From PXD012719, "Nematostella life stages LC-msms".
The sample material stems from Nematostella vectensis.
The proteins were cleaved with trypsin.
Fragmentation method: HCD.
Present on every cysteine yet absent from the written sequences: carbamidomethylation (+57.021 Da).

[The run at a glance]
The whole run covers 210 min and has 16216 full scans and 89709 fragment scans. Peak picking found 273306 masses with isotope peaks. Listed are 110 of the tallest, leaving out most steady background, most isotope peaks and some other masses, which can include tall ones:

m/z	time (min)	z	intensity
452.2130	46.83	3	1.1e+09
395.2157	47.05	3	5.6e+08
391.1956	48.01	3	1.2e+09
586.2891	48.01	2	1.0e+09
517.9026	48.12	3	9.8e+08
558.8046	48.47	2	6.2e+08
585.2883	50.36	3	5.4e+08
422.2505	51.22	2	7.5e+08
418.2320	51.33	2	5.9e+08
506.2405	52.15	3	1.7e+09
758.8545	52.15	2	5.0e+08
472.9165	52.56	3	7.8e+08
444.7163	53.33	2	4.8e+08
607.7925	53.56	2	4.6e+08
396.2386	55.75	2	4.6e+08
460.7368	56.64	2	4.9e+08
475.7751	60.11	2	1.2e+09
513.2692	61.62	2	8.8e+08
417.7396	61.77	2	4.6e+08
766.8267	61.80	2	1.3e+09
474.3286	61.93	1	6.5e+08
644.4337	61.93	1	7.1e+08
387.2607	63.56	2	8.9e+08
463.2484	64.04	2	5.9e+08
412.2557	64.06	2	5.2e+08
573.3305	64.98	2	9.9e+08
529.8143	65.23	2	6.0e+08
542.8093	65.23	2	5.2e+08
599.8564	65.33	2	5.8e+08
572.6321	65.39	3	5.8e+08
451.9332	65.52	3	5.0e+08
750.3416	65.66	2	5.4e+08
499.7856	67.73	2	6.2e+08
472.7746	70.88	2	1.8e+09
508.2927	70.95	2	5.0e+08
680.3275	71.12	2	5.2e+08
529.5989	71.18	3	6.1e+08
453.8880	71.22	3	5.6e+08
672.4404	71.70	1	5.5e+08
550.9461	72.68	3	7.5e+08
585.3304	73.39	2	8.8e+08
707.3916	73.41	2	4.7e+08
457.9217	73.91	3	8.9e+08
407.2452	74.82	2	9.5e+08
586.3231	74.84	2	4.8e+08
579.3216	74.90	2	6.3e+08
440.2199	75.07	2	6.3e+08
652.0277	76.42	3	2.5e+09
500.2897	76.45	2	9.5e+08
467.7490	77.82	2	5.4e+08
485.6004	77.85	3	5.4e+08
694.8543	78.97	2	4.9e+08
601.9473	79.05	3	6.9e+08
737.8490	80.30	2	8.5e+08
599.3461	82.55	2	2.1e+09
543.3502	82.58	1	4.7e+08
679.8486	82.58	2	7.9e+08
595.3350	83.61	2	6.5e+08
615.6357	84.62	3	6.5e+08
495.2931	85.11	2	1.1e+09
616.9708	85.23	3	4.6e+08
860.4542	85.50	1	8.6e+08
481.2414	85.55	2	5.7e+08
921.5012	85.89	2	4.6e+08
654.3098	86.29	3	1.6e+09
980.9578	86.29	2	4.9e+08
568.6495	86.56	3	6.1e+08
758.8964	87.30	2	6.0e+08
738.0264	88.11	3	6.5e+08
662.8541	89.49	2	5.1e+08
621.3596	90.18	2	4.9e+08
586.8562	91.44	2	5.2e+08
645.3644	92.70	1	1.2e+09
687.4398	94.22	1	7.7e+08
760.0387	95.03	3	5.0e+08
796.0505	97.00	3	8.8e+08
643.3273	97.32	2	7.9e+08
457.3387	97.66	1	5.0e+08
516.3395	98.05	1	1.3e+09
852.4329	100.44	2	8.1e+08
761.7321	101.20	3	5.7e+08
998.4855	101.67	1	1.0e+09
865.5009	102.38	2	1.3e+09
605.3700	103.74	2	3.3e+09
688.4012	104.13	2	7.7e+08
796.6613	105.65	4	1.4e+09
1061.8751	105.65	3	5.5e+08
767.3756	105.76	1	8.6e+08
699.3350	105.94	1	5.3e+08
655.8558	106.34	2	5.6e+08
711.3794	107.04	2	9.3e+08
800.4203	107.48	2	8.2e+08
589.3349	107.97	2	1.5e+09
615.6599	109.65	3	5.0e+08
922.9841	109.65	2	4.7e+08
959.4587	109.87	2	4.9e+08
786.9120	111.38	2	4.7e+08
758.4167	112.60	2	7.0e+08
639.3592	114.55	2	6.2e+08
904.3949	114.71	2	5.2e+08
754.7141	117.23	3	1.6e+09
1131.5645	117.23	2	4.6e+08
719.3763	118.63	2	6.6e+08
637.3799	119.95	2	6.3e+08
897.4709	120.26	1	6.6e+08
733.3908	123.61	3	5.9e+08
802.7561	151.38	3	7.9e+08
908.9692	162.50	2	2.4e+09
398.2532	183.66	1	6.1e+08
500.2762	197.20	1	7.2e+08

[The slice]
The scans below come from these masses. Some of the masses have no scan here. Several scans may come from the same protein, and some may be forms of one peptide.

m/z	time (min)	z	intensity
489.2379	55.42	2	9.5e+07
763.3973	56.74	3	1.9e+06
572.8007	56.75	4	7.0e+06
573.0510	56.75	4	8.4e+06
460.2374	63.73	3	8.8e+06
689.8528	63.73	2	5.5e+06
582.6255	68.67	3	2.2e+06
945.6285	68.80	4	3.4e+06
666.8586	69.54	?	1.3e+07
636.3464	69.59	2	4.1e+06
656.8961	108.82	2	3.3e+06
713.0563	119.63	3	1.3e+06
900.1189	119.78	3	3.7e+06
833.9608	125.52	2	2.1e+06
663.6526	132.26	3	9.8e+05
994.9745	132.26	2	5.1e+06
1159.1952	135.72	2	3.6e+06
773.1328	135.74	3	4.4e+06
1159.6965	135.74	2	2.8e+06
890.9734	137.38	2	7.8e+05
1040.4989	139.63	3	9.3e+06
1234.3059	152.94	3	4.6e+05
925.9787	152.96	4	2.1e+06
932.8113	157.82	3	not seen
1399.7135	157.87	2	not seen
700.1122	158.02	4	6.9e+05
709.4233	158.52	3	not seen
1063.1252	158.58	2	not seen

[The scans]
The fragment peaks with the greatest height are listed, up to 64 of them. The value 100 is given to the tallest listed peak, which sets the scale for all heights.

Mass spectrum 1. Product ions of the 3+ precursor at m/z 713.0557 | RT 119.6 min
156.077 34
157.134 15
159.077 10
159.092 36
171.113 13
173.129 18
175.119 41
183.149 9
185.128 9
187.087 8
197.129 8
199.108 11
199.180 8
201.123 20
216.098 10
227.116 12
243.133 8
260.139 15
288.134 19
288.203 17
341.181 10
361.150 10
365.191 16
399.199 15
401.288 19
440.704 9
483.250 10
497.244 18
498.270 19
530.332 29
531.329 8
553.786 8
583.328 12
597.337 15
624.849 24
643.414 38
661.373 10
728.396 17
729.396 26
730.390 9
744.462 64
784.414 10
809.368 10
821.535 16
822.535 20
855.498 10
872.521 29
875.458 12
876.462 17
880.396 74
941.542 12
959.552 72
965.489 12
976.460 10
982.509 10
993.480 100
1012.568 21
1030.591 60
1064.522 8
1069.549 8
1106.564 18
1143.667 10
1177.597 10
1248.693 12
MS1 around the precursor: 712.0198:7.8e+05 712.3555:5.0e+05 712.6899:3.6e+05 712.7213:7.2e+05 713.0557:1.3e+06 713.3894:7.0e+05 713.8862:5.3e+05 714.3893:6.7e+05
Peaks accounted for: 175.12 -> y1 +R; 288.20 -> y2 +I; 401.29 -> y3 +L; 530.33 -> y4 +E; 643.41 -> y5 +L; 744.46 -> y6 +T; 872.52 -> y7 +Q; 959.55 -> y8 +S; 1030.59 -> y9 +A; 1143.67 -> y10 +I; 365.19 -> b3 +LNH; 809.37 -> b7; 880.40 -> b8 +A; 440.70 -> b8++; 993.48 -> b9 +L; 497.24 -> b9++; 1106.56 -> b10 +I; 553.79 -> b10++; 1177.60 -> b11 +A; 855.50 -> y7-NH3; 941.54 -> y8-H2O; 1012.57 -> y9-H2O; 976.46 -> b9-NH3; 965.49 -> a9; 157.13 -> AL-CO internal; 159.08 -> AS internal; 185.13 -> AL internal; 216.10 -> SQ internal; 243.13 -> LE internal
Leading candidate: LNHPESMALIASQTLELIR selected as M+1 - almost certain
From: Urease (NEMVEDRAFT_v1g98292, A7RYZ6)

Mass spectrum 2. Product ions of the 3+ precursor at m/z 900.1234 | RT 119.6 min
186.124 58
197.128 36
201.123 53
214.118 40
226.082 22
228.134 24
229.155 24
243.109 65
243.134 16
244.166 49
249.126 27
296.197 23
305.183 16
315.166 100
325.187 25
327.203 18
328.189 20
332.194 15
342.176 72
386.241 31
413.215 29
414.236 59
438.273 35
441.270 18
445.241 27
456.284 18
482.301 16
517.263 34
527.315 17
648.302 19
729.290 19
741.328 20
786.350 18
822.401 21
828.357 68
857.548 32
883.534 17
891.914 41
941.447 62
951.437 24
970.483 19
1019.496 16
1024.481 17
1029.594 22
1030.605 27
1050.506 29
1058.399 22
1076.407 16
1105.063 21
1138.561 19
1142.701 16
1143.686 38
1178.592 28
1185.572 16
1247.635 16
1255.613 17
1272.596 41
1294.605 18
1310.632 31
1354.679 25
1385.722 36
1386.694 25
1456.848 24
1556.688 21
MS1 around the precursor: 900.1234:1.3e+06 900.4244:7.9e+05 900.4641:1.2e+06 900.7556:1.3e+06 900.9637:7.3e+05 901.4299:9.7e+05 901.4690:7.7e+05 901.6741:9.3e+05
Peaks accounted for: 305.18 -> y3 +GTK; 517.26 -> y5 +PD; 822.40 -> y8 +GTF; 951.44 -> y9 +E; 1050.51 -> y10 +V; 1105.06 -> y21++; 1178.59 -> y22++ +F; 243.11 -> b2 +NQ; 342.18 -> b3 +V; 1019.50 -> y19-NH3++; 226.08 -> b2-NH3
Leading candidate: NQVFPGVAHLVEEVQVEGTFPDGTK selected as M+1 - highly likely
From: Urease (NEMVEDRAFT_v1g98292, A7RYZ6)

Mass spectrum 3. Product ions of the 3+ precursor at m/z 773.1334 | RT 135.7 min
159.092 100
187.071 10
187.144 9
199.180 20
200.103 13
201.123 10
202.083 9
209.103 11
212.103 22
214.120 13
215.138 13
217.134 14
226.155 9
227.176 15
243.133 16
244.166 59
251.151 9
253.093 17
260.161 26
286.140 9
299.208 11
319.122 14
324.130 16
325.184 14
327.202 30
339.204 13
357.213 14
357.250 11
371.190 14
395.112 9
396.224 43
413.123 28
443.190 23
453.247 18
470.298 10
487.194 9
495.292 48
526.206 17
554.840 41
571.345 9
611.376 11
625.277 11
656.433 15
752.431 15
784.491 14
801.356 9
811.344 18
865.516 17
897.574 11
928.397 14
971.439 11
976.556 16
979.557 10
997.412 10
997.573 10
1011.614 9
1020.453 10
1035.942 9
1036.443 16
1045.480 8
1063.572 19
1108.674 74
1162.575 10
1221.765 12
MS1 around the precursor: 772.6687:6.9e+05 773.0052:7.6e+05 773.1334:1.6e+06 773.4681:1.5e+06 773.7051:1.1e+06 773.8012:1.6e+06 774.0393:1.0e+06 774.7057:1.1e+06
Peaks accounted for: 244.17 -> y2 +PK; 357.25 -> y3 +L; 656.43 -> y6 +SVL; 784.49 -> y7 +Q; 897.57 -> y8 +I; 1011.61 -> y9 +N; 1108.67 -> y10 +P; 554.84 -> y10++; 1221.77 -> y11 +L; 611.38 -> y11++; 227.18 -> b2 +LL; 470.30 -> b5 +SGV; 571.35 -> b6 +T; 997.57 -> b11; 226.16 -> y2-H2O; 865.52 -> b9-H2O; 979.56 -> b11-H2O; 199.18 -> a2; 214.12 -> GGV internal; 325.18 -> LPN internal; 327.20 -> GGVL internal; 357.21 -> LSGV internal; 453.25 -> PNIQ internal
Leading candidate: LLSGVTIAQGGVLPNIQSVLLPK - almost certain
From: Histone H2A (NEMVEDRAFT_v1g83640, A7RJL4)

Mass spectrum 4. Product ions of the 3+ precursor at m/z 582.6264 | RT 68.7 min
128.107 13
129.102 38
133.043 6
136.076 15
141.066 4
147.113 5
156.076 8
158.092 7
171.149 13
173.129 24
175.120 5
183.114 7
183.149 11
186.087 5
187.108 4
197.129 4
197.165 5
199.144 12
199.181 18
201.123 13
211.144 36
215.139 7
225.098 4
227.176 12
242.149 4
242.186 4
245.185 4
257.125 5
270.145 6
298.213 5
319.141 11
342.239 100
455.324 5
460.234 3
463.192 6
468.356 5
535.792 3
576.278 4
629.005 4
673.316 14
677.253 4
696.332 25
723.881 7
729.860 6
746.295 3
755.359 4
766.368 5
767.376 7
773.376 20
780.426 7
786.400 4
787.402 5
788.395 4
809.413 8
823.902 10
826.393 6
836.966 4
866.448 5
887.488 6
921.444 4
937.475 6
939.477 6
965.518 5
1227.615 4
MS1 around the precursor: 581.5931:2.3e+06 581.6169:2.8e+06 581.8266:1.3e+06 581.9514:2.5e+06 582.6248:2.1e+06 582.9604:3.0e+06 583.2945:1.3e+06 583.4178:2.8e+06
Peaks accounted for: 319.14 -> y2 +HY; 463.19 -> y4 +GS; 576.28 -> y5 +I; 535.79 -> y9++; 673.32 -> y11++ +CD; 729.86 -> y12++ +L; 773.38 -> y13++ +S; 823.90 -> y14++ +T; 201.12 -> b2 +VT; 183.11 -> b2-H2O; 270.15 -> b3-H2O; 173.13 -> a2; 133.04 -> imm. C(cam); 136.08 -> imm. Y
Leading candidate: VTSLCDRPIQIGSHY - almost certain
From: Urease (NEMVEDRAFT_v1g98292, A7RYZ6)

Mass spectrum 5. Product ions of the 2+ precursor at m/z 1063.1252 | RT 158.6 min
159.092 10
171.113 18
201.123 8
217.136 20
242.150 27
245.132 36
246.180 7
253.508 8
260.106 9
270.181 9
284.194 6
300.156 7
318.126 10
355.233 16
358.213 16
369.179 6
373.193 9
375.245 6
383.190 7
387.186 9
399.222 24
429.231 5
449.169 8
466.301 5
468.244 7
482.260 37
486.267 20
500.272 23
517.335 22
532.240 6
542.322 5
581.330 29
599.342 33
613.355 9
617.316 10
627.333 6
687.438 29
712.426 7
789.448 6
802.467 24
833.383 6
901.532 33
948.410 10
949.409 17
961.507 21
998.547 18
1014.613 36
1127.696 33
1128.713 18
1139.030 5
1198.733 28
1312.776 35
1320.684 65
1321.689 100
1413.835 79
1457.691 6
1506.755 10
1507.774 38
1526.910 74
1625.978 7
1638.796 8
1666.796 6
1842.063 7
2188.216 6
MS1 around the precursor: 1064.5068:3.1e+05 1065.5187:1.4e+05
Peaks accounted for: 246.18 -> y2 +VK; 517.34 -> y5 +TGI; 687.44 -> y7 +AV; 802.47 -> y8 +D; 901.53 -> y9 +V; 1014.61 -> y10 +I; 1127.70 -> y11 +L; 1198.73 -> y12 +A; 1312.78 -> y13 +N; 1413.84 -> y14 +T; 1526.91 -> y15 +I; 1625.98 -> y16 +V; 1842.06 -> y18 +DT; 171.11 -> b2 +VA; 284.19 -> b3 +L; 399.22 -> b4 +D; 500.27 -> b5 +T; 599.34 -> b6 +V; 712.43 -> b7 +I; 998.55 -> b10 +TNA; 482.26 -> b5-H2O; 581.33 -> b6-H2O; 201.12 -> TV internal; 270.18 -> GIV internal; 300.16 -> ALD internal; 387.19 -> DAVT internal; 429.23 -> LDTV internal
Leading candidate: VALDTVITNALIVDAVTGIVK - almost certain
From: Urease (NEMVEDRAFT_v1g98292, A7RYZ6)

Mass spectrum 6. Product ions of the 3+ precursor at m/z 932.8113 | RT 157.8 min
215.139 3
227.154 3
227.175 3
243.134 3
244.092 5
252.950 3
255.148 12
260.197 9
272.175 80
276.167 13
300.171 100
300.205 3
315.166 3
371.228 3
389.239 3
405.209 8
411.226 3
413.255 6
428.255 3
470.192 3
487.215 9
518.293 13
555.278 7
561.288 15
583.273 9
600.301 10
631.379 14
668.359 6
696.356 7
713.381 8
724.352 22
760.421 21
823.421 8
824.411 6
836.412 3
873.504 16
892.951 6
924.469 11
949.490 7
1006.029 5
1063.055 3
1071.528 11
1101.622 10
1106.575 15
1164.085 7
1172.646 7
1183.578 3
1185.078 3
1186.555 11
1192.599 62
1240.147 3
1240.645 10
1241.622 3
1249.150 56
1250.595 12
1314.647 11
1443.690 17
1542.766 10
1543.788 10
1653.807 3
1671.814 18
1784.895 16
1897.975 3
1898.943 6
Peaks accounted for: 260.20 -> y2 +LK; 389.24 -> y3 +E; 561.29 -> y5 +GD; 724.35 -> y6 +Y; 823.42 -> y7 +V; 924.47 -> y8 +T; 1071.53 -> y9 +F; 1186.56 -> y10 +D; 1314.65 -> y11 +K; 1443.69 -> y12 +E; 1542.77 -> y13 +V; 1671.81 -> y14 +E; 836.41 -> y14++; 1784.90 -> y15 +I; 892.95 -> y15++; 1897.98 -> y16 +L; 949.49 -> y16++; 1006.03 -> y17++ +L; 1063.06 -> y18++ +N; 1106.58 -> y19++ +S; 1164.09 -> y20++ +D; 1192.60 -> y21++ +G; 1249.15 -> y22++ +L; 300.17 -> b2 +LW; 413.26 -> b3 +L; 371.23 -> y3-H2O; 1653.81 -> y14-H2O; 1183.58 -> y21-H2O++; 1240.15 -> y22-H2O++; 272.18 -> a2; 215.14 -> IE-CO internal; 227.18 -> LL internal; 243.13 -> IE internal; 315.17 -> SNL internal
Leading candidate: LWLGDSNLLIEVEKDFTVYGDELK - highly likely
From: Urease (NEMVEDRAFT_v1g98292, A7RYZ6)

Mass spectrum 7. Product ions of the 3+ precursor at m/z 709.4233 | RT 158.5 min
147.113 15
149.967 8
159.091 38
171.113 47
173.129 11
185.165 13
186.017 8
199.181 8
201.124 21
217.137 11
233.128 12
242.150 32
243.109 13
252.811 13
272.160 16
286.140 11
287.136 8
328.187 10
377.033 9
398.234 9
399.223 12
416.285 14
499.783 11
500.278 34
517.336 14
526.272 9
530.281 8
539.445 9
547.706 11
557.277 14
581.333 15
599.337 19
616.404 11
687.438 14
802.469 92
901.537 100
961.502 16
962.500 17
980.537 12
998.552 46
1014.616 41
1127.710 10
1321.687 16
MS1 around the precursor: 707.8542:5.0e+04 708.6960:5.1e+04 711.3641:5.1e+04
Peaks accounted for: 147.11 -> y1 +K; 416.29 -> y4 +GIV; 517.34 -> y5 +T; 616.40 -> y6 +V; 687.44 -> y7 +A; 802.47 -> y8 +D; 901.54 -> y9 +V; 1014.62 -> y10 +I; 1127.71 -> y11 +L; 171.11 -> b2 +VA; 399.22 -> b4 +LD; 500.28 -> b5 +T; 599.34 -> b6 +V; 998.55 -> b10; 581.33 -> b6-H2O; 980.54 -> b10-H2O; 173.13 -> TV-CO internal; 201.12 -> TV internal; 272.16 -> AVT internal; 286.14 -> VDA internal; 287.14 -> TNA internal; 328.19 -> IVD internal
Leading candidate: VALDTVITNALIVDAVTGIVK selected as M+1 - almost certain
From: Urease (NEMVEDRAFT_v1g98292, A7RYZ6)

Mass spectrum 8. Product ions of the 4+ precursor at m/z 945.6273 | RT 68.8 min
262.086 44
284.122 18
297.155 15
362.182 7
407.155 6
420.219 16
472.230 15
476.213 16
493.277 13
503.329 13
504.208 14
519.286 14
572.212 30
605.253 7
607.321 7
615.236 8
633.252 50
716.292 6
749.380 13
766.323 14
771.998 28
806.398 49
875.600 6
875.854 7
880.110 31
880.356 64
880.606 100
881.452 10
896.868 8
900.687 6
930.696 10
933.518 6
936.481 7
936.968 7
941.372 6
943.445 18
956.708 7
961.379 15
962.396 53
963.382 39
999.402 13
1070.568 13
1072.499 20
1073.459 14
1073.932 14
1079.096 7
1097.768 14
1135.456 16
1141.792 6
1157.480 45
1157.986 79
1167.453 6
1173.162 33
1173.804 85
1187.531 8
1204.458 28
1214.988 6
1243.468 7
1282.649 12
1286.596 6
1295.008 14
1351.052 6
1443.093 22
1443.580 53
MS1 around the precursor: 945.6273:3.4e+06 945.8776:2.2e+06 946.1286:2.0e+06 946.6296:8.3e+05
Peaks accounted for: none
Leading candidate: unknown

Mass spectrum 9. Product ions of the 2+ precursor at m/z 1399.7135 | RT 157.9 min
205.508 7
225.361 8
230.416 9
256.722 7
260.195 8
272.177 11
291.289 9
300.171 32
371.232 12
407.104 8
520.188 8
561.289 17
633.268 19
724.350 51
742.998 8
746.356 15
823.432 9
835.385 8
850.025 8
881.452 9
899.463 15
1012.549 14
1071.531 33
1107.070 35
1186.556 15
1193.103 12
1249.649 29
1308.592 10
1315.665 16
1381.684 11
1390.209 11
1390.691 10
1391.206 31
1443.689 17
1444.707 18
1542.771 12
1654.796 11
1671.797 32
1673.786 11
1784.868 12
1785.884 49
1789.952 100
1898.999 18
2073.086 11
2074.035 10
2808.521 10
Peaks accounted for: 260.20 -> y2 +LK; 561.29 -> y5 +GDE; 724.35 -> y6 +Y; 823.43 -> y7 +V; 1071.53 -> y9 +FT; 1186.56 -> y10 +D; 1443.69 -> y12 +EK; 1542.77 -> y13 +V; 1671.80 -> y14 +E; 1784.87 -> y15 +I; 300.17 -> b2 +LW; 899.46 -> b8; 1012.55 -> b9 +L; 2073.09 -> b18; 371.23 -> y3-H2O; 1654.80 -> y14-NH3; 881.45 -> b8-H2O; 272.18 -> a2; 1390.21 -> parent-NH3++; 1785.88 -> y15 isotope
Leading candidate: LWLGDSNLLIEVEKDFTVYGDELK selected as M+2 - highly likely
From: Urease (NEMVEDRAFT_v1g98292, A7RYZ6)

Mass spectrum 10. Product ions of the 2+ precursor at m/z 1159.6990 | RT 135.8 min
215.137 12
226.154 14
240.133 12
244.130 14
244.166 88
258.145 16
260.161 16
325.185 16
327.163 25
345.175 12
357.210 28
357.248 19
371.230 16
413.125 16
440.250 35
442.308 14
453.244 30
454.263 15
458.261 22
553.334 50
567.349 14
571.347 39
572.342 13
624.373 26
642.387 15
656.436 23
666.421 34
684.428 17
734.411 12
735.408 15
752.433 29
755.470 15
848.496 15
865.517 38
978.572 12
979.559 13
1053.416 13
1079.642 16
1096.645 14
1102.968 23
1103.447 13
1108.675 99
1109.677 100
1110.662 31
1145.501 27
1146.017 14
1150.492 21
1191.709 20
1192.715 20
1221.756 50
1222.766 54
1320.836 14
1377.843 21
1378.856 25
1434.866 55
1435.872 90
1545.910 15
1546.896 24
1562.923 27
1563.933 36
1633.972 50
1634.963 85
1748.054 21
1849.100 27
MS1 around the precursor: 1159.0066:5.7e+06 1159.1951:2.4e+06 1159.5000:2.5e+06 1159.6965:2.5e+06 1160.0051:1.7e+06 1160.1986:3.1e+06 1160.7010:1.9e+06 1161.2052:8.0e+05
Peaks accounted for: 244.17 -> y2 +PK; 357.25 -> y3 +L; 656.44 -> y6 +SVL; 1108.68 -> y10; 1221.76 -> y11 +L; 1320.84 -> y12 +V; 1377.84 -> y13 +G; 1434.87 -> y14 +G; 1562.92 -> y15 +Q; 1633.97 -> y16 +A; 371.23 -> b4; 571.35 -> b6 +VT; 684.43 -> b7 +I; 755.47 -> b8 +A; 1096.65 -> b12; 226.15 -> y2-H2O; 1545.91 -> y15-NH3; 553.33 -> b6-H2O; 666.42 -> b7-H2O; 865.52 -> b9-H2O; 979.56 -> b11-H2O; 1191.71 -> b13-H2O; 1192.72 -> b13-NH3; 215.14 -> TI internal; 240.13 -> LSG-H2O internal; 244.13 -> SGV internal; 258.15 -> LSG internal; 453.24 -> PNIQ internal; 1109.68 -> y10 isotope; 1222.77 -> y11 isotope; 1378.86 -> y13 isotope; 1435.87 -> y14 isotope; 1563.93 -> y15 isotope; 1634.96 -> y16 isotope
Leading candidate: LLSGVTIAQGGVLPNIQSVLLPK selected as M+1 - almost certain
From: Histone H2A (NEMVEDRAFT_v1g83640, A7RJL4)

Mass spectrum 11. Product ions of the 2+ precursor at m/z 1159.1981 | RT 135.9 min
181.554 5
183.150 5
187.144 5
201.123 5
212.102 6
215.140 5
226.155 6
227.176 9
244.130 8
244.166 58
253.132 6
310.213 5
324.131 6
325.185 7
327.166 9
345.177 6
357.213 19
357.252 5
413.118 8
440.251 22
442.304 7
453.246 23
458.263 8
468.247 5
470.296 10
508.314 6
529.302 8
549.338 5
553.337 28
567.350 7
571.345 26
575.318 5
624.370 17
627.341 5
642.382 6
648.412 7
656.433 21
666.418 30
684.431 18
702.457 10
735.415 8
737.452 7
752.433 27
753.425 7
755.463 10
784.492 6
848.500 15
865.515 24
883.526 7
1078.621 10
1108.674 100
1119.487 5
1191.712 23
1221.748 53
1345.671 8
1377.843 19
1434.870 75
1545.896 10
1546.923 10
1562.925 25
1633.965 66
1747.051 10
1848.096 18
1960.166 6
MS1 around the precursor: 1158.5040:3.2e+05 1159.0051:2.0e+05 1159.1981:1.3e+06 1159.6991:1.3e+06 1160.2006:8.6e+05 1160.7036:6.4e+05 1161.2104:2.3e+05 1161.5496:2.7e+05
Same neutral mass as scan 3, at another charge and at about the same time. The peaks in common include that scan's b5, b6, y2, y3, y6, y7, y10 and y11.
Peaks accounted for: 244.17 -> y2 +PK; 357.25 -> y3 +L; 656.43 -> y6 +SVL; 784.49 -> y7 +Q; 1108.67 -> y10 +PNI; 1221.75 -> y11 +L; 1377.84 -> y13 +GV; 1434.87 -> y14 +G; 1562.93 -> y15 +Q; 1633.97 -> y16 +A; 1747.05 -> y17 +I; 227.18 -> b2 +LL; 470.30 -> b5 +SGV; 571.35 -> b6 +T; 684.43 -> b7 +I; 755.46 -> b8 +A; 883.53 -> b9 +Q; 226.16 -> y2-H2O; 1545.90 -> y15-NH3; 553.34 -> b6-H2O; 666.42 -> b7-H2O; 737.45 -> b8-H2O; 865.52 -> b9-H2O; 1078.62 -> b12-H2O; 1191.71 -> b13-H2O; 442.30 -> a5; 187.14 -> TI-CO internal; 201.12 -> LS internal; 212.10 -> PN internal; 215.14 -> TI internal; 244.13 -> SGV internal; 310.21 -> VLP internal; 325.19 -> LPN internal; 345.18 -> SGVT internal; 357.21 -> LSGV internal; 453.25 -> PNIQ internal
Leading candidate: LLSGVTIAQGGVLPNIQSVLLPK - almost certain
From: Histone H2A (NEMVEDRAFT_v1g83640, A7RJL4)

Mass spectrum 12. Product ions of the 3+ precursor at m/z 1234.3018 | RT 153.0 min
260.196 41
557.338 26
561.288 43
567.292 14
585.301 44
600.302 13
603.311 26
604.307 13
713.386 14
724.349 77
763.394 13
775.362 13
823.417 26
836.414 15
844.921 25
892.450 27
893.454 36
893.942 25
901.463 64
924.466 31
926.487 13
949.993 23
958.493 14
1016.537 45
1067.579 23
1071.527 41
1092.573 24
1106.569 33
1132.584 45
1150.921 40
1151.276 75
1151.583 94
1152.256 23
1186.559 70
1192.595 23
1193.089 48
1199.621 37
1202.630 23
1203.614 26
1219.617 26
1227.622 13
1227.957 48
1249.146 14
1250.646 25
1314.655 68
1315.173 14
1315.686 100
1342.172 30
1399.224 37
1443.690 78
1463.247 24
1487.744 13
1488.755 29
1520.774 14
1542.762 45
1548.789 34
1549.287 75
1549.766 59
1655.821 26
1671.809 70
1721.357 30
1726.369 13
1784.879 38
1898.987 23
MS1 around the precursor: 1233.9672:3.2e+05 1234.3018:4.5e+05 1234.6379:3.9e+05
Peaks accounted for: 260.20 -> y2 +LK; 561.29 -> y5 +GDE; 724.35 -> y6 +Y; 823.42 -> y7 +V; 924.47 -> y8 +T; 1071.53 -> y9 +F; 1186.56 -> y10 +D; 1314.66 -> y11 +K; 1443.69 -> y12 +E; 1542.76 -> y13 +V; 1671.81 -> y14 +E; 836.41 -> y14++; 1784.88 -> y15 +I; 1106.57 -> y19++; 1192.60 -> y21++ +GD; 1249.15 -> y22++ +L; 1342.17 -> y23++ +W; 1548.79 -> y27++; 1150.92 -> y31+++; 603.31 -> b6; 775.36 -> b8 +GD; 1016.54 -> b10 +KL; 1202.63 -> b11 +W; 1315.69 -> b12 +L; 1487.74 -> b14 +GD; 844.92 -> b16++ +SN; 901.46 -> b17++ +L; 1655.82 -> b30++; 585.30 -> b6-H2O; 892.45 -> b17-H2O++; 1227.62 -> parent-H2O+++; 1227.96 -> parent-NH3+++; 1193.09 -> y21++ isotope; 1488.76 -> b14 isotope; 1549.29 -> y27++ isotope
Leading candidate: TFGPTVGDKLWLGDSNLLIEVEKDFTVYGDELK selected as M+2 - almost certain
From: Urease (NEMVEDRAFT_v1g98292, A7RYZ6)

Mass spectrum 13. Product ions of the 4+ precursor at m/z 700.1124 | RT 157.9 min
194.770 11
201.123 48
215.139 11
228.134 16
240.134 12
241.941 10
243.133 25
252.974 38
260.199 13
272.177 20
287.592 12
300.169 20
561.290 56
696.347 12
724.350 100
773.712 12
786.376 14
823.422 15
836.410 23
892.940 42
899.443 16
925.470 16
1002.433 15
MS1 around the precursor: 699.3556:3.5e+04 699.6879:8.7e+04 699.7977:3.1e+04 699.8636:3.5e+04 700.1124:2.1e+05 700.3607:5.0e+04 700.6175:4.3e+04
Peaks accounted for: 260.20 -> y2 +LK; 561.29 -> y5 +GDE; 724.35 -> y6 +Y; 823.42 -> y7 +V; 836.41 -> y14++; 892.94 -> y15++ +I; 300.17 -> b2 +LW; 786.38 -> b7; 272.18 -> a2; 201.12 -> TV internal; 215.14 -> IE-CO internal; 228.13 -> NL internal; 243.13 -> IE internal
Leading candidate: LWLGDSNLLIEVEKDFTVYGDELK selected as M+1 - more likely than not or LWLGDSN(deam)LLIEVEKDFTVYGDELK - less likely
Either deamidation, or the instrument picked a heavier isotope.
From: Urease (NEMVEDRAFT_v1g98292, A7RYZ6)

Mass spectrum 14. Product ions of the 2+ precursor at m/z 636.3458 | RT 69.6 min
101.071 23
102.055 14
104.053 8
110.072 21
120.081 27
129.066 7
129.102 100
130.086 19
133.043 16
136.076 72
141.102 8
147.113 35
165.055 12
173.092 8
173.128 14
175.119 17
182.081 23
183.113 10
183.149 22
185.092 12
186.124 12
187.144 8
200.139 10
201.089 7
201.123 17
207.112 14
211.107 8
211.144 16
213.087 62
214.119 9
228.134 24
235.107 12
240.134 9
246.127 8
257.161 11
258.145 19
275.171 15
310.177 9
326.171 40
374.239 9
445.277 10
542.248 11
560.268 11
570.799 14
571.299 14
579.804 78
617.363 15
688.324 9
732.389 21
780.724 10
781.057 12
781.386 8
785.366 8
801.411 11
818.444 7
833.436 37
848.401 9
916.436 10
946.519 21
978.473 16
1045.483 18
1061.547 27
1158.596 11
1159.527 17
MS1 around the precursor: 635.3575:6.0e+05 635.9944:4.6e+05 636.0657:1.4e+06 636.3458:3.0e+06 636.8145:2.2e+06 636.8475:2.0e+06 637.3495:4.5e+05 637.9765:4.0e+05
Peaks accounted for: 147.11 -> y1 +K; 275.17 -> y2 +Q; 374.24 -> y3 +V; 445.28 -> y4 +A; 617.36 -> y6 +TA; 732.39 -> y7 +D; 833.44 -> y8 +T; 946.52 -> y9 +L; 1061.55 -> y10 +D; 1158.60 -> y11 +P; 579.80 -> y11++; 211.14 -> b2 +IP; 326.17 -> b3 +D; 129.10 -> y1-H2O; 130.09 -> y1-NH3; 257.16 -> y2-H2O; 258.15 -> y2-NH3; 570.80 -> y11-H2O++; 183.15 -> a2; 542.25 -> PDLTD internal; 101.07 -> imm. Q; 571.30 -> y11-H2O++ isotope
Leading candidate: IPDLTDTAAVQK - almost certain
From: Mitochondrial import receptor subunit TOM20 homolog (NEMVEDRAFT_v1g83121, A7RJB2)

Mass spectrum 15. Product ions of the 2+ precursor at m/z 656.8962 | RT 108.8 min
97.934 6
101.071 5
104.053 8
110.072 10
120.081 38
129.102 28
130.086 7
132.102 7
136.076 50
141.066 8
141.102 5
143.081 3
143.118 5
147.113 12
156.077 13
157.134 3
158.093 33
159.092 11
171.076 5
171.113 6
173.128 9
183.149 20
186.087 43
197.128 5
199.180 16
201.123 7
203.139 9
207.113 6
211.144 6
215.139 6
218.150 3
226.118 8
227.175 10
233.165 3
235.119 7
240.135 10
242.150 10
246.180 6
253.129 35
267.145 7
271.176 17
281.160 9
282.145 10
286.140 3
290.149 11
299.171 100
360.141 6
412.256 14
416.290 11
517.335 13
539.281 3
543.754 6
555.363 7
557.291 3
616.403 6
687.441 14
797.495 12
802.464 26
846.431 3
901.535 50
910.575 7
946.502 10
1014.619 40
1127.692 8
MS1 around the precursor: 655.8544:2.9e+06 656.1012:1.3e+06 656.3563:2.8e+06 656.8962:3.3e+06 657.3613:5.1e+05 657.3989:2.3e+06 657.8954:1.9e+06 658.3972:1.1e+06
Compared with scan 5, this peptide measures about 812.46 Da lighter. The peaks in common include scan 5's y2, y5, y7, y8, y9, y10 and y11. Shifted by that mass: scan 5's b10 to 186.09 (b2 here).
Peaks accounted for: 147.11 -> y1 +K; 246.18 -> y2 +V; 416.29 -> y4 +GI; 517.34 -> y5 +T; 616.40 -> y6 +V; 687.44 -> y7 +A; 802.46 -> y8 +D; 901.54 -> y9 +V; 1014.62 -> y10 +I; 1127.69 -> y11 +L; 186.09 -> b2 +NA; 299.17 -> b3 +L; 412.26 -> b4 +I; 129.10 -> y1-H2O; 130.09 -> y1-NH3; 281.16 -> b3-H2O; 282.15 -> b3-NH3; 158.09 -> a2; 271.18 -> a3; 143.12 -> AV-CO internal; 171.11 -> AV internal; 173.13 -> VT-CO internal; 199.18 -> LI-CO internal; 201.12 -> VT internal; 227.18 -> LI internal; 286.14 -> VDA internal
Leading candidate: NALIVDAVTGIVK - almost certain
From: Urease (NEMVEDRAFT_v1g98292, A7RYZ6)

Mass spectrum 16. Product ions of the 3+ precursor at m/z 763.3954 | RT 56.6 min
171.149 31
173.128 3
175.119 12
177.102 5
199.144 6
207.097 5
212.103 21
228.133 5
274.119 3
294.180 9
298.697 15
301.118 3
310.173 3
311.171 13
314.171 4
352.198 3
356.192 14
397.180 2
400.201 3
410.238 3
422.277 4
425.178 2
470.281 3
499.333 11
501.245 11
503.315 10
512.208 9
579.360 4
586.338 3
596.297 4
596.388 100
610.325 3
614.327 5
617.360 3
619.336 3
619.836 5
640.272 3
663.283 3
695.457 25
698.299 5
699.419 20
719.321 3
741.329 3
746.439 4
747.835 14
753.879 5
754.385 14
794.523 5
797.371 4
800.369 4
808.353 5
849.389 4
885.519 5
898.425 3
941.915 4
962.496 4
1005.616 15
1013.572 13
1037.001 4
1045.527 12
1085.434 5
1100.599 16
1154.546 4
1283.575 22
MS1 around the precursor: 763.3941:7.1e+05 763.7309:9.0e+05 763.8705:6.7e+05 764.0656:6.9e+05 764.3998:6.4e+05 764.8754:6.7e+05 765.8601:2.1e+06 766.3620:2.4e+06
Peaks accounted for: 175.12 -> y1 +R; 499.33 -> y4 +PVK; 596.39 -> y5 +P; 298.70 -> y5++; 695.46 -> y6 +V; 794.52 -> y7 +V; 1005.62 -> y9 +PN; 503.32 -> y9++; 1045.53 -> y18++; 199.14 -> b2 +VV; 314.17 -> b3 +D; 1283.58 -> b11; 747.84 -> b13++ +PN; 797.37 -> b14++ +V; 579.36 -> y5-NH3; 1037.00 -> y18-NH3++; 171.15 -> a2; 212.10 -> PN internal; 294.18 -> VPP internal; 311.17 -> PNV internal; 410.24 -> PNVV internal; 422.28 -> PPVK internal
Leading candidate: VVDQGFNHQEEPNVVPPVKR - highly likely
From: Urease (NEMVEDRAFT_v1g98292, A7RYZ6)

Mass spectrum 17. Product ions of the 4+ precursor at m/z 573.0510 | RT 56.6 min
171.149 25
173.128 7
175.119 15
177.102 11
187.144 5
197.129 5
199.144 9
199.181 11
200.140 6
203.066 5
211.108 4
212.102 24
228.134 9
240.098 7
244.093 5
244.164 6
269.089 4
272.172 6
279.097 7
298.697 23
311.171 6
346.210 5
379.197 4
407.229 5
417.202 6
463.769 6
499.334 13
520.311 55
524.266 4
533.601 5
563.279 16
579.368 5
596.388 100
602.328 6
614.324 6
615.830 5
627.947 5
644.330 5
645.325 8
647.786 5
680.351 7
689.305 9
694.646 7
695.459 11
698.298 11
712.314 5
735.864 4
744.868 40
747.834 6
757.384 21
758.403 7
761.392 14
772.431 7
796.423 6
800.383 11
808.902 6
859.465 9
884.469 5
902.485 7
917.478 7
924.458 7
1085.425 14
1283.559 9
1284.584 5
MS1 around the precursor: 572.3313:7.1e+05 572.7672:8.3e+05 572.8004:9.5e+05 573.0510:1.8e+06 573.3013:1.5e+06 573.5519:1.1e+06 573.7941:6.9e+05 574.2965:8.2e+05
Peaks accounted for: 175.12 -> y1 +R; 499.33 -> y4 +PVK; 596.39 -> y5 +P; 298.70 -> y5++; 695.46 -> y6 +V; 199.14 -> b2 +VV; 1283.56 -> b11; 747.83 -> b13++ +PN; 171.15 -> a2; 311.17 -> PNV internal
Leading candidate: VVDQGFNHQEEPNVVPPVKR selected as M+1 - highly likely
From: Urease (NEMVEDRAFT_v1g98292, A7RYZ6)

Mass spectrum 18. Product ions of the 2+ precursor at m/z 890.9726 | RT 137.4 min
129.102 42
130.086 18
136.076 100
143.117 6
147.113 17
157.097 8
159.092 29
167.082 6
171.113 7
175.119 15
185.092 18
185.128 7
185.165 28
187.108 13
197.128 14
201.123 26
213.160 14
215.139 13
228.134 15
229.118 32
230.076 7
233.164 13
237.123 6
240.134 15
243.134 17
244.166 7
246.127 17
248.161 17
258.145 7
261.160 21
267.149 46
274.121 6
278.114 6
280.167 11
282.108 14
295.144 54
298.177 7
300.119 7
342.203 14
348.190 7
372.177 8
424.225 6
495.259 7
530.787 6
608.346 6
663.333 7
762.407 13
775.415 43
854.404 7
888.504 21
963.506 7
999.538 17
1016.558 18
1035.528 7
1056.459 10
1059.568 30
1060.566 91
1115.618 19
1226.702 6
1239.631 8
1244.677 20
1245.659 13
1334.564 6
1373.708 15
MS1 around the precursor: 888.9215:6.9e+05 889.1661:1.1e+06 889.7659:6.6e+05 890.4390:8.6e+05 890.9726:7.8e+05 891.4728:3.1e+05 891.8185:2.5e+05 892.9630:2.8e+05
Peaks accounted for: 147.11 -> y1 +K; 248.16 -> y2 +T; 775.42 -> y7; 888.50 -> y8 +I; 1016.56 -> y9 +Q; 1115.62 -> y10 +V; 1244.68 -> y11 +E; 1373.71 -> y12 +E; 295.14 -> b2 +FF; 129.10 -> y1-H2O; 130.09 -> y1-NH3; 999.54 -> y9-NH3; 267.15 -> a2; 342.20 -> DLL internal; 372.18 -> LEE internal
Leading candidate: FFLEEVQIGEDLLTK - almost certain
From: Mitochondrial import receptor subunit TOM20 homolog (NEMVEDRAFT_v1g83121, A7RJB2)

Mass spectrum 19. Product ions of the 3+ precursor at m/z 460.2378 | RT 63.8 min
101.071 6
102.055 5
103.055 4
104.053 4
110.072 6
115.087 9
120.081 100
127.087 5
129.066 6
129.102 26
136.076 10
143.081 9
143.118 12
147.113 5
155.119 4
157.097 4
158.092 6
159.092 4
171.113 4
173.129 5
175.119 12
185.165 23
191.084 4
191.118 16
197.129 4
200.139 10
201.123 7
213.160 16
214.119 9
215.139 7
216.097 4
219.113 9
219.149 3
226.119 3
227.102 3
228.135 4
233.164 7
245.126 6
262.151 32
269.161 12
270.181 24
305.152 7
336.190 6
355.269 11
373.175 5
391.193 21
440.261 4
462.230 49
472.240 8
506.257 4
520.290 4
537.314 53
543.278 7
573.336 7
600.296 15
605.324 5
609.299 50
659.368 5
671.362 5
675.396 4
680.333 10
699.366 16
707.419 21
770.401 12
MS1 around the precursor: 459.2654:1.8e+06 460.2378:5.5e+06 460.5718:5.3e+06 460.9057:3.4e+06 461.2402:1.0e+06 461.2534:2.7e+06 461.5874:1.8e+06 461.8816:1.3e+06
Peaks accounted for: 175.12 -> y1 +R; 262.15 -> y2 +S; 391.19 -> y3 +E; 462.23 -> y4 +A; 609.30 -> y5 +F; 305.15 -> y5++; 680.33 -> y6 +A; 228.14 -> b2 +NL; 600.30 -> b5 +KED; 699.37 -> b6 +V; 770.40 -> b7 +A; 158.09 -> y1-NH3; 245.13 -> y2-NH3; 200.14 -> a2; 143.12 -> VA-CO internal; 171.11 -> VA internal; 191.12 -> AF-CO internal; 219.11 -> AF internal; 472.24 -> KEDV internal; 102.06 -> imm. E; 120.08 -> imm. F
Leading candidate: NLKEDVAFAESR - almost certain
From: Urease (NEMVEDRAFT_v1g98292, A7RYZ6)

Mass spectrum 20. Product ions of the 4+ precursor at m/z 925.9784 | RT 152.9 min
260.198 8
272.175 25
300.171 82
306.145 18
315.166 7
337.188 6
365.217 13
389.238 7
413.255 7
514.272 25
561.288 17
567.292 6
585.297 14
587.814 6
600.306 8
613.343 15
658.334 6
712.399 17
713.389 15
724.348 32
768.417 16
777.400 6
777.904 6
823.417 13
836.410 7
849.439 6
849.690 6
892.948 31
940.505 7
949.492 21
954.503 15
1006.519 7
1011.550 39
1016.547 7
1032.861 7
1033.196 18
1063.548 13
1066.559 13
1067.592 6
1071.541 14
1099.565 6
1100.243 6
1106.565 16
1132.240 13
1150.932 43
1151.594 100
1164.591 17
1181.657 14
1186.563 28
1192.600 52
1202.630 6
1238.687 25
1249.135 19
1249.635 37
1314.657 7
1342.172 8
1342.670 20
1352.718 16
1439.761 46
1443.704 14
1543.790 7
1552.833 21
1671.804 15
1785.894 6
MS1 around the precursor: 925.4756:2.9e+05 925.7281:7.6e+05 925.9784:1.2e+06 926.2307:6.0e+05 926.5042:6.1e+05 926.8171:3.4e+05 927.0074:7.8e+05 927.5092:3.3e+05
Peaks accounted for: 260.20 -> y2 +LK; 389.24 -> y3 +E; 561.29 -> y5 +GD; 724.35 -> y6 +Y; 823.42 -> y7 +V; 1071.54 -> y9 +FT; 1186.56 -> y10 +D; 1314.66 -> y11 +K; 1443.70 -> y12 +E; 1671.80 -> y14 +EV; 836.41 -> y14++; 892.95 -> y15++ +I; 949.49 -> y16++ +L; 1106.57 -> y19++ +SNL; 1192.60 -> y21++ +GD; 1249.14 -> y22++ +L; 1342.17 -> y23++ +W; 1032.86 -> y27+++; 1099.57 -> y29+++ +TV; 1150.93 -> y31+++ +GP; 306.15 -> b3 +TFG; 1016.55 -> b10; 1202.63 -> b11 +W; 940.51 -> y16-H2O++; 585.30 -> b6-H2O; 315.17 -> SNL internal; 413.26 -> LWL internal; 1033.20 -> y27+++ isotope; 1249.64 -> y22++ isotope; 1342.67 -> y23++ isotope
Leading candidate: TFGPTVGDKLWLGDSNLLIEVEKDFTVYGDELK selected as M+2 - almost certain
From: Urease (NEMVEDRAFT_v1g98292, A7RYZ6)

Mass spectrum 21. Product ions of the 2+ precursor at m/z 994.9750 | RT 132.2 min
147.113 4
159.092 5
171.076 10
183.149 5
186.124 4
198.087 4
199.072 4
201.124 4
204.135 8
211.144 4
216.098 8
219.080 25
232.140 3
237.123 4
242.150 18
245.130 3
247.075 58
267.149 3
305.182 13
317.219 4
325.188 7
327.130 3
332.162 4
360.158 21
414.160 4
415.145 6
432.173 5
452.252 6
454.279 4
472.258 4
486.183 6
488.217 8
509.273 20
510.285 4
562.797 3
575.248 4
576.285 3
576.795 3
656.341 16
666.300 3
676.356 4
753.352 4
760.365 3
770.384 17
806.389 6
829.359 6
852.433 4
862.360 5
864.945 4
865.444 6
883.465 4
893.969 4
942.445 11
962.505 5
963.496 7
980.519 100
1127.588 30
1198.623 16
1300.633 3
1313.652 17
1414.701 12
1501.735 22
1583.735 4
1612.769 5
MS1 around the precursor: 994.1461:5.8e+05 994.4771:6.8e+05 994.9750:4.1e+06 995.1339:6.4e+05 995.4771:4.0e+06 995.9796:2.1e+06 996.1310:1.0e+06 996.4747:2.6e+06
Peaks accounted for: 147.11 -> y1 +K; 204.14 -> y2 +G; 305.18 -> y3 +T; 452.25 -> y4 +F; 509.27 -> y5 +G; 656.34 -> y6 +F; 770.38 -> y7 +N; 883.47 -> y8 +L; 980.52 -> y9 +P; 1127.59 -> y10 +F; 1198.62 -> y11 +A; 1313.65 -> y12 +D; 1414.70 -> y13 +T; 1501.74 -> y14 +S; 247.08 -> b2 +DM; 360.16 -> b3 +I; 488.22 -> b4 +Q; 575.25 -> b5 +S; 862.36 -> b8 +TDA; 186.12 -> y2-H2O; 753.35 -> y7-NH3; 962.51 -> y9-H2O; 963.50 -> y9-NH3; 1612.77 -> y15-NH3; 806.39 -> y15-H2O++; 219.08 -> a2; 332.16 -> a3; 183.15 -> PL-CO internal; 198.09 -> QS-H2O internal; 211.14 -> PL internal; 216.10 -> QS internal; 242.15 -> IQ internal; 245.13 -> MI internal; 325.19 -> PLN internal; 432.17 -> QSTD internal; 472.26 -> FPLN internal
Leading candidate: DMIQSTDAFPLNFGFTGK - almost certain
From: Urease (NEMVEDRAFT_v1g98292, A7RYZ6)

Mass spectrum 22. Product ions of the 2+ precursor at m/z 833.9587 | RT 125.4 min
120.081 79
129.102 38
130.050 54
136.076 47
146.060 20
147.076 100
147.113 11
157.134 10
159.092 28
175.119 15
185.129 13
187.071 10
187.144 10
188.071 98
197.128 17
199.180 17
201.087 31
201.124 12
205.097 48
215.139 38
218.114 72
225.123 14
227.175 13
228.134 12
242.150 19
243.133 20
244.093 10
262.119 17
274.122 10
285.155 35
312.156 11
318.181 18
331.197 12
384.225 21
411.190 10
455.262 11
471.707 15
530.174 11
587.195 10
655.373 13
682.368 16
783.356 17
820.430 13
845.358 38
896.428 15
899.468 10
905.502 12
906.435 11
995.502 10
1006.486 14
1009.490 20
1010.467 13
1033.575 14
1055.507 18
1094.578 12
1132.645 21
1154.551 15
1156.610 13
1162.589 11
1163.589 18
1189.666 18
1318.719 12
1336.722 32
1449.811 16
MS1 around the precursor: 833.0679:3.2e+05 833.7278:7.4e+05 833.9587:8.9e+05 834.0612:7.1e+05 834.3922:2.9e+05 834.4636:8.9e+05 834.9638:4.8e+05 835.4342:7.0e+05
Peaks accounted for: 147.08 -> y1 +Q; 218.11 -> y2 +A; 331.20 -> y3 +L; 899.47 -> y8; 243.13 -> b2 +EL; 655.37 -> b6; 905.50 -> b8 +IH; 1033.58 -> b9 +Q; 1132.65 -> b10 +V; 1189.67 -> b11 +G; 1336.72 -> b12 +F; 1449.81 -> b13 +L; 130.05 -> y1-NH3; 201.09 -> y2-NH3; 225.12 -> b2-H2O; 411.19 -> b4-H2O; 1318.72 -> b12-H2O; 215.14 -> a2; 157.13 -> LA-CO internal; 185.13 -> LA internal; 187.07 -> EG internal; 199.18 -> LL-CO internal; 205.10 -> GF internal; 227.18 -> LL internal; 228.13 -> QV internal; 285.16 -> QVG internal; 318.18 -> GFL internal; 120.08 -> imm. F
Leading candidate: ELEGLLIHQVGFLAQ - almost certain
From: Urease (NEMVEDRAFT_v1g98292, A7RYZ6)

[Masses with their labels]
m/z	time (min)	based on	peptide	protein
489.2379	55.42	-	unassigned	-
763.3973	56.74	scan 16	VVDQGFNHQEEPNVVPPVKR	Urease (A7RYZ6)
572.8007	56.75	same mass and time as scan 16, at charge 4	VVDQGFNHQEEPNVVPPVKR	Urease (A7RYZ6)
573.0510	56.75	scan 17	VVDQGFNHQEEPNVVPPVKR selected as M+1	Urease (A7RYZ6)
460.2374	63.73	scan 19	NLKEDVAFAESR	Urease (A7RYZ6)
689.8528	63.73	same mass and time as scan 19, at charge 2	NLKEDVAFAESR	Urease (A7RYZ6)
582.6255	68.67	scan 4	VTSLCDRPIQIGSHY	Urease (A7RYZ6)
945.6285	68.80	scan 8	unassigned	-
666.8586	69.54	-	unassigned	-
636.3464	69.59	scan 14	IPDLTDTAAVQK	Mitochondrial import receptor subunit TOM20 homolog (A7RJB2)
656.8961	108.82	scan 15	NALIVDAVTGIVK	Urease (A7RYZ6)
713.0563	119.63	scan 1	LNHPESMALIASQTLELIR selected as M+1	Urease (A7RYZ6)
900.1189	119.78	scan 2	NQVFPGVAHLVEEVQVEGTFPDGTK selected as M+1	Urease (A7RYZ6)
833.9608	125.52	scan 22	ELEGLLIHQVGFLAQ	Urease (A7RYZ6)
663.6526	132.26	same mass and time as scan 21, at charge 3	DMIQSTDAFPLNFGFTGK	Urease (A7RYZ6)
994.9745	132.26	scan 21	DMIQSTDAFPLNFGFTGK	Urease (A7RYZ6)
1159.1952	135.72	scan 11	LLSGVTIAQGGVLPNIQSVLLPK	Histone H2A (A7RJL4)
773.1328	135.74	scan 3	LLSGVTIAQGGVLPNIQSVLLPK	Histone H2A (A7RJL4)
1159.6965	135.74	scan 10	LLSGVTIAQGGVLPNIQSVLLPK selected as M+1	Histone H2A (A7RJL4)
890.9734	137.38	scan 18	FFLEEVQIGEDLLTK	Mitochondrial import receptor subunit TOM20 homolog (A7RJB2)
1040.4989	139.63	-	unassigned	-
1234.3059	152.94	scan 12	TFGPTVGDKLWLGDSNLLIEVEKDFTVYGDELK selected as M+2	Urease (A7RYZ6)
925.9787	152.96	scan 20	TFGPTVGDKLWLGDSNLLIEVEKDFTVYGDELK selected as M+2	Urease (A7RYZ6)
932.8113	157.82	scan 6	LWLGDSNLLIEVEKDFTVYGDELK	Urease (A7RYZ6)
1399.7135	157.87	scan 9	LWLGDSNLLIEVEKDFTVYGDELK selected as M+2	Urease (A7RYZ6)
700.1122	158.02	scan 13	LWLGDSNLLIEVEKDFTVYGDELK selected as M+1 (uncertain)	Urease (A7RYZ6)
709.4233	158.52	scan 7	VALDTVITNALIVDAVTGIVK selected as M+1	Urease (A7RYZ6)
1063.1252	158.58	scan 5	VALDTVITNALIVDAVTGIVK	Urease (A7RYZ6)

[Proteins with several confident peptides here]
- Scans 1, 2, 4, 5, 6, 7, 9, 12, 13, 15, 16, 17, 19, 20, 21 and 22: 11 peptides of Urease (NEMVEDRAFT_v1g98292, A7RYZ6). These scans cover residues 7-21, 30-48, 67-91, 158-172, 245-264, 286-318, 339-359, 457-474 and 598-609 of its 847 residues.
- Scans 14 and 18: 2 peptides of Mitochondrial import receptor subunit TOM20 homolog (NEMVEDRAFT_v1g83121, A7RJB2). These scans cover residues 58-84 of its 138 residues.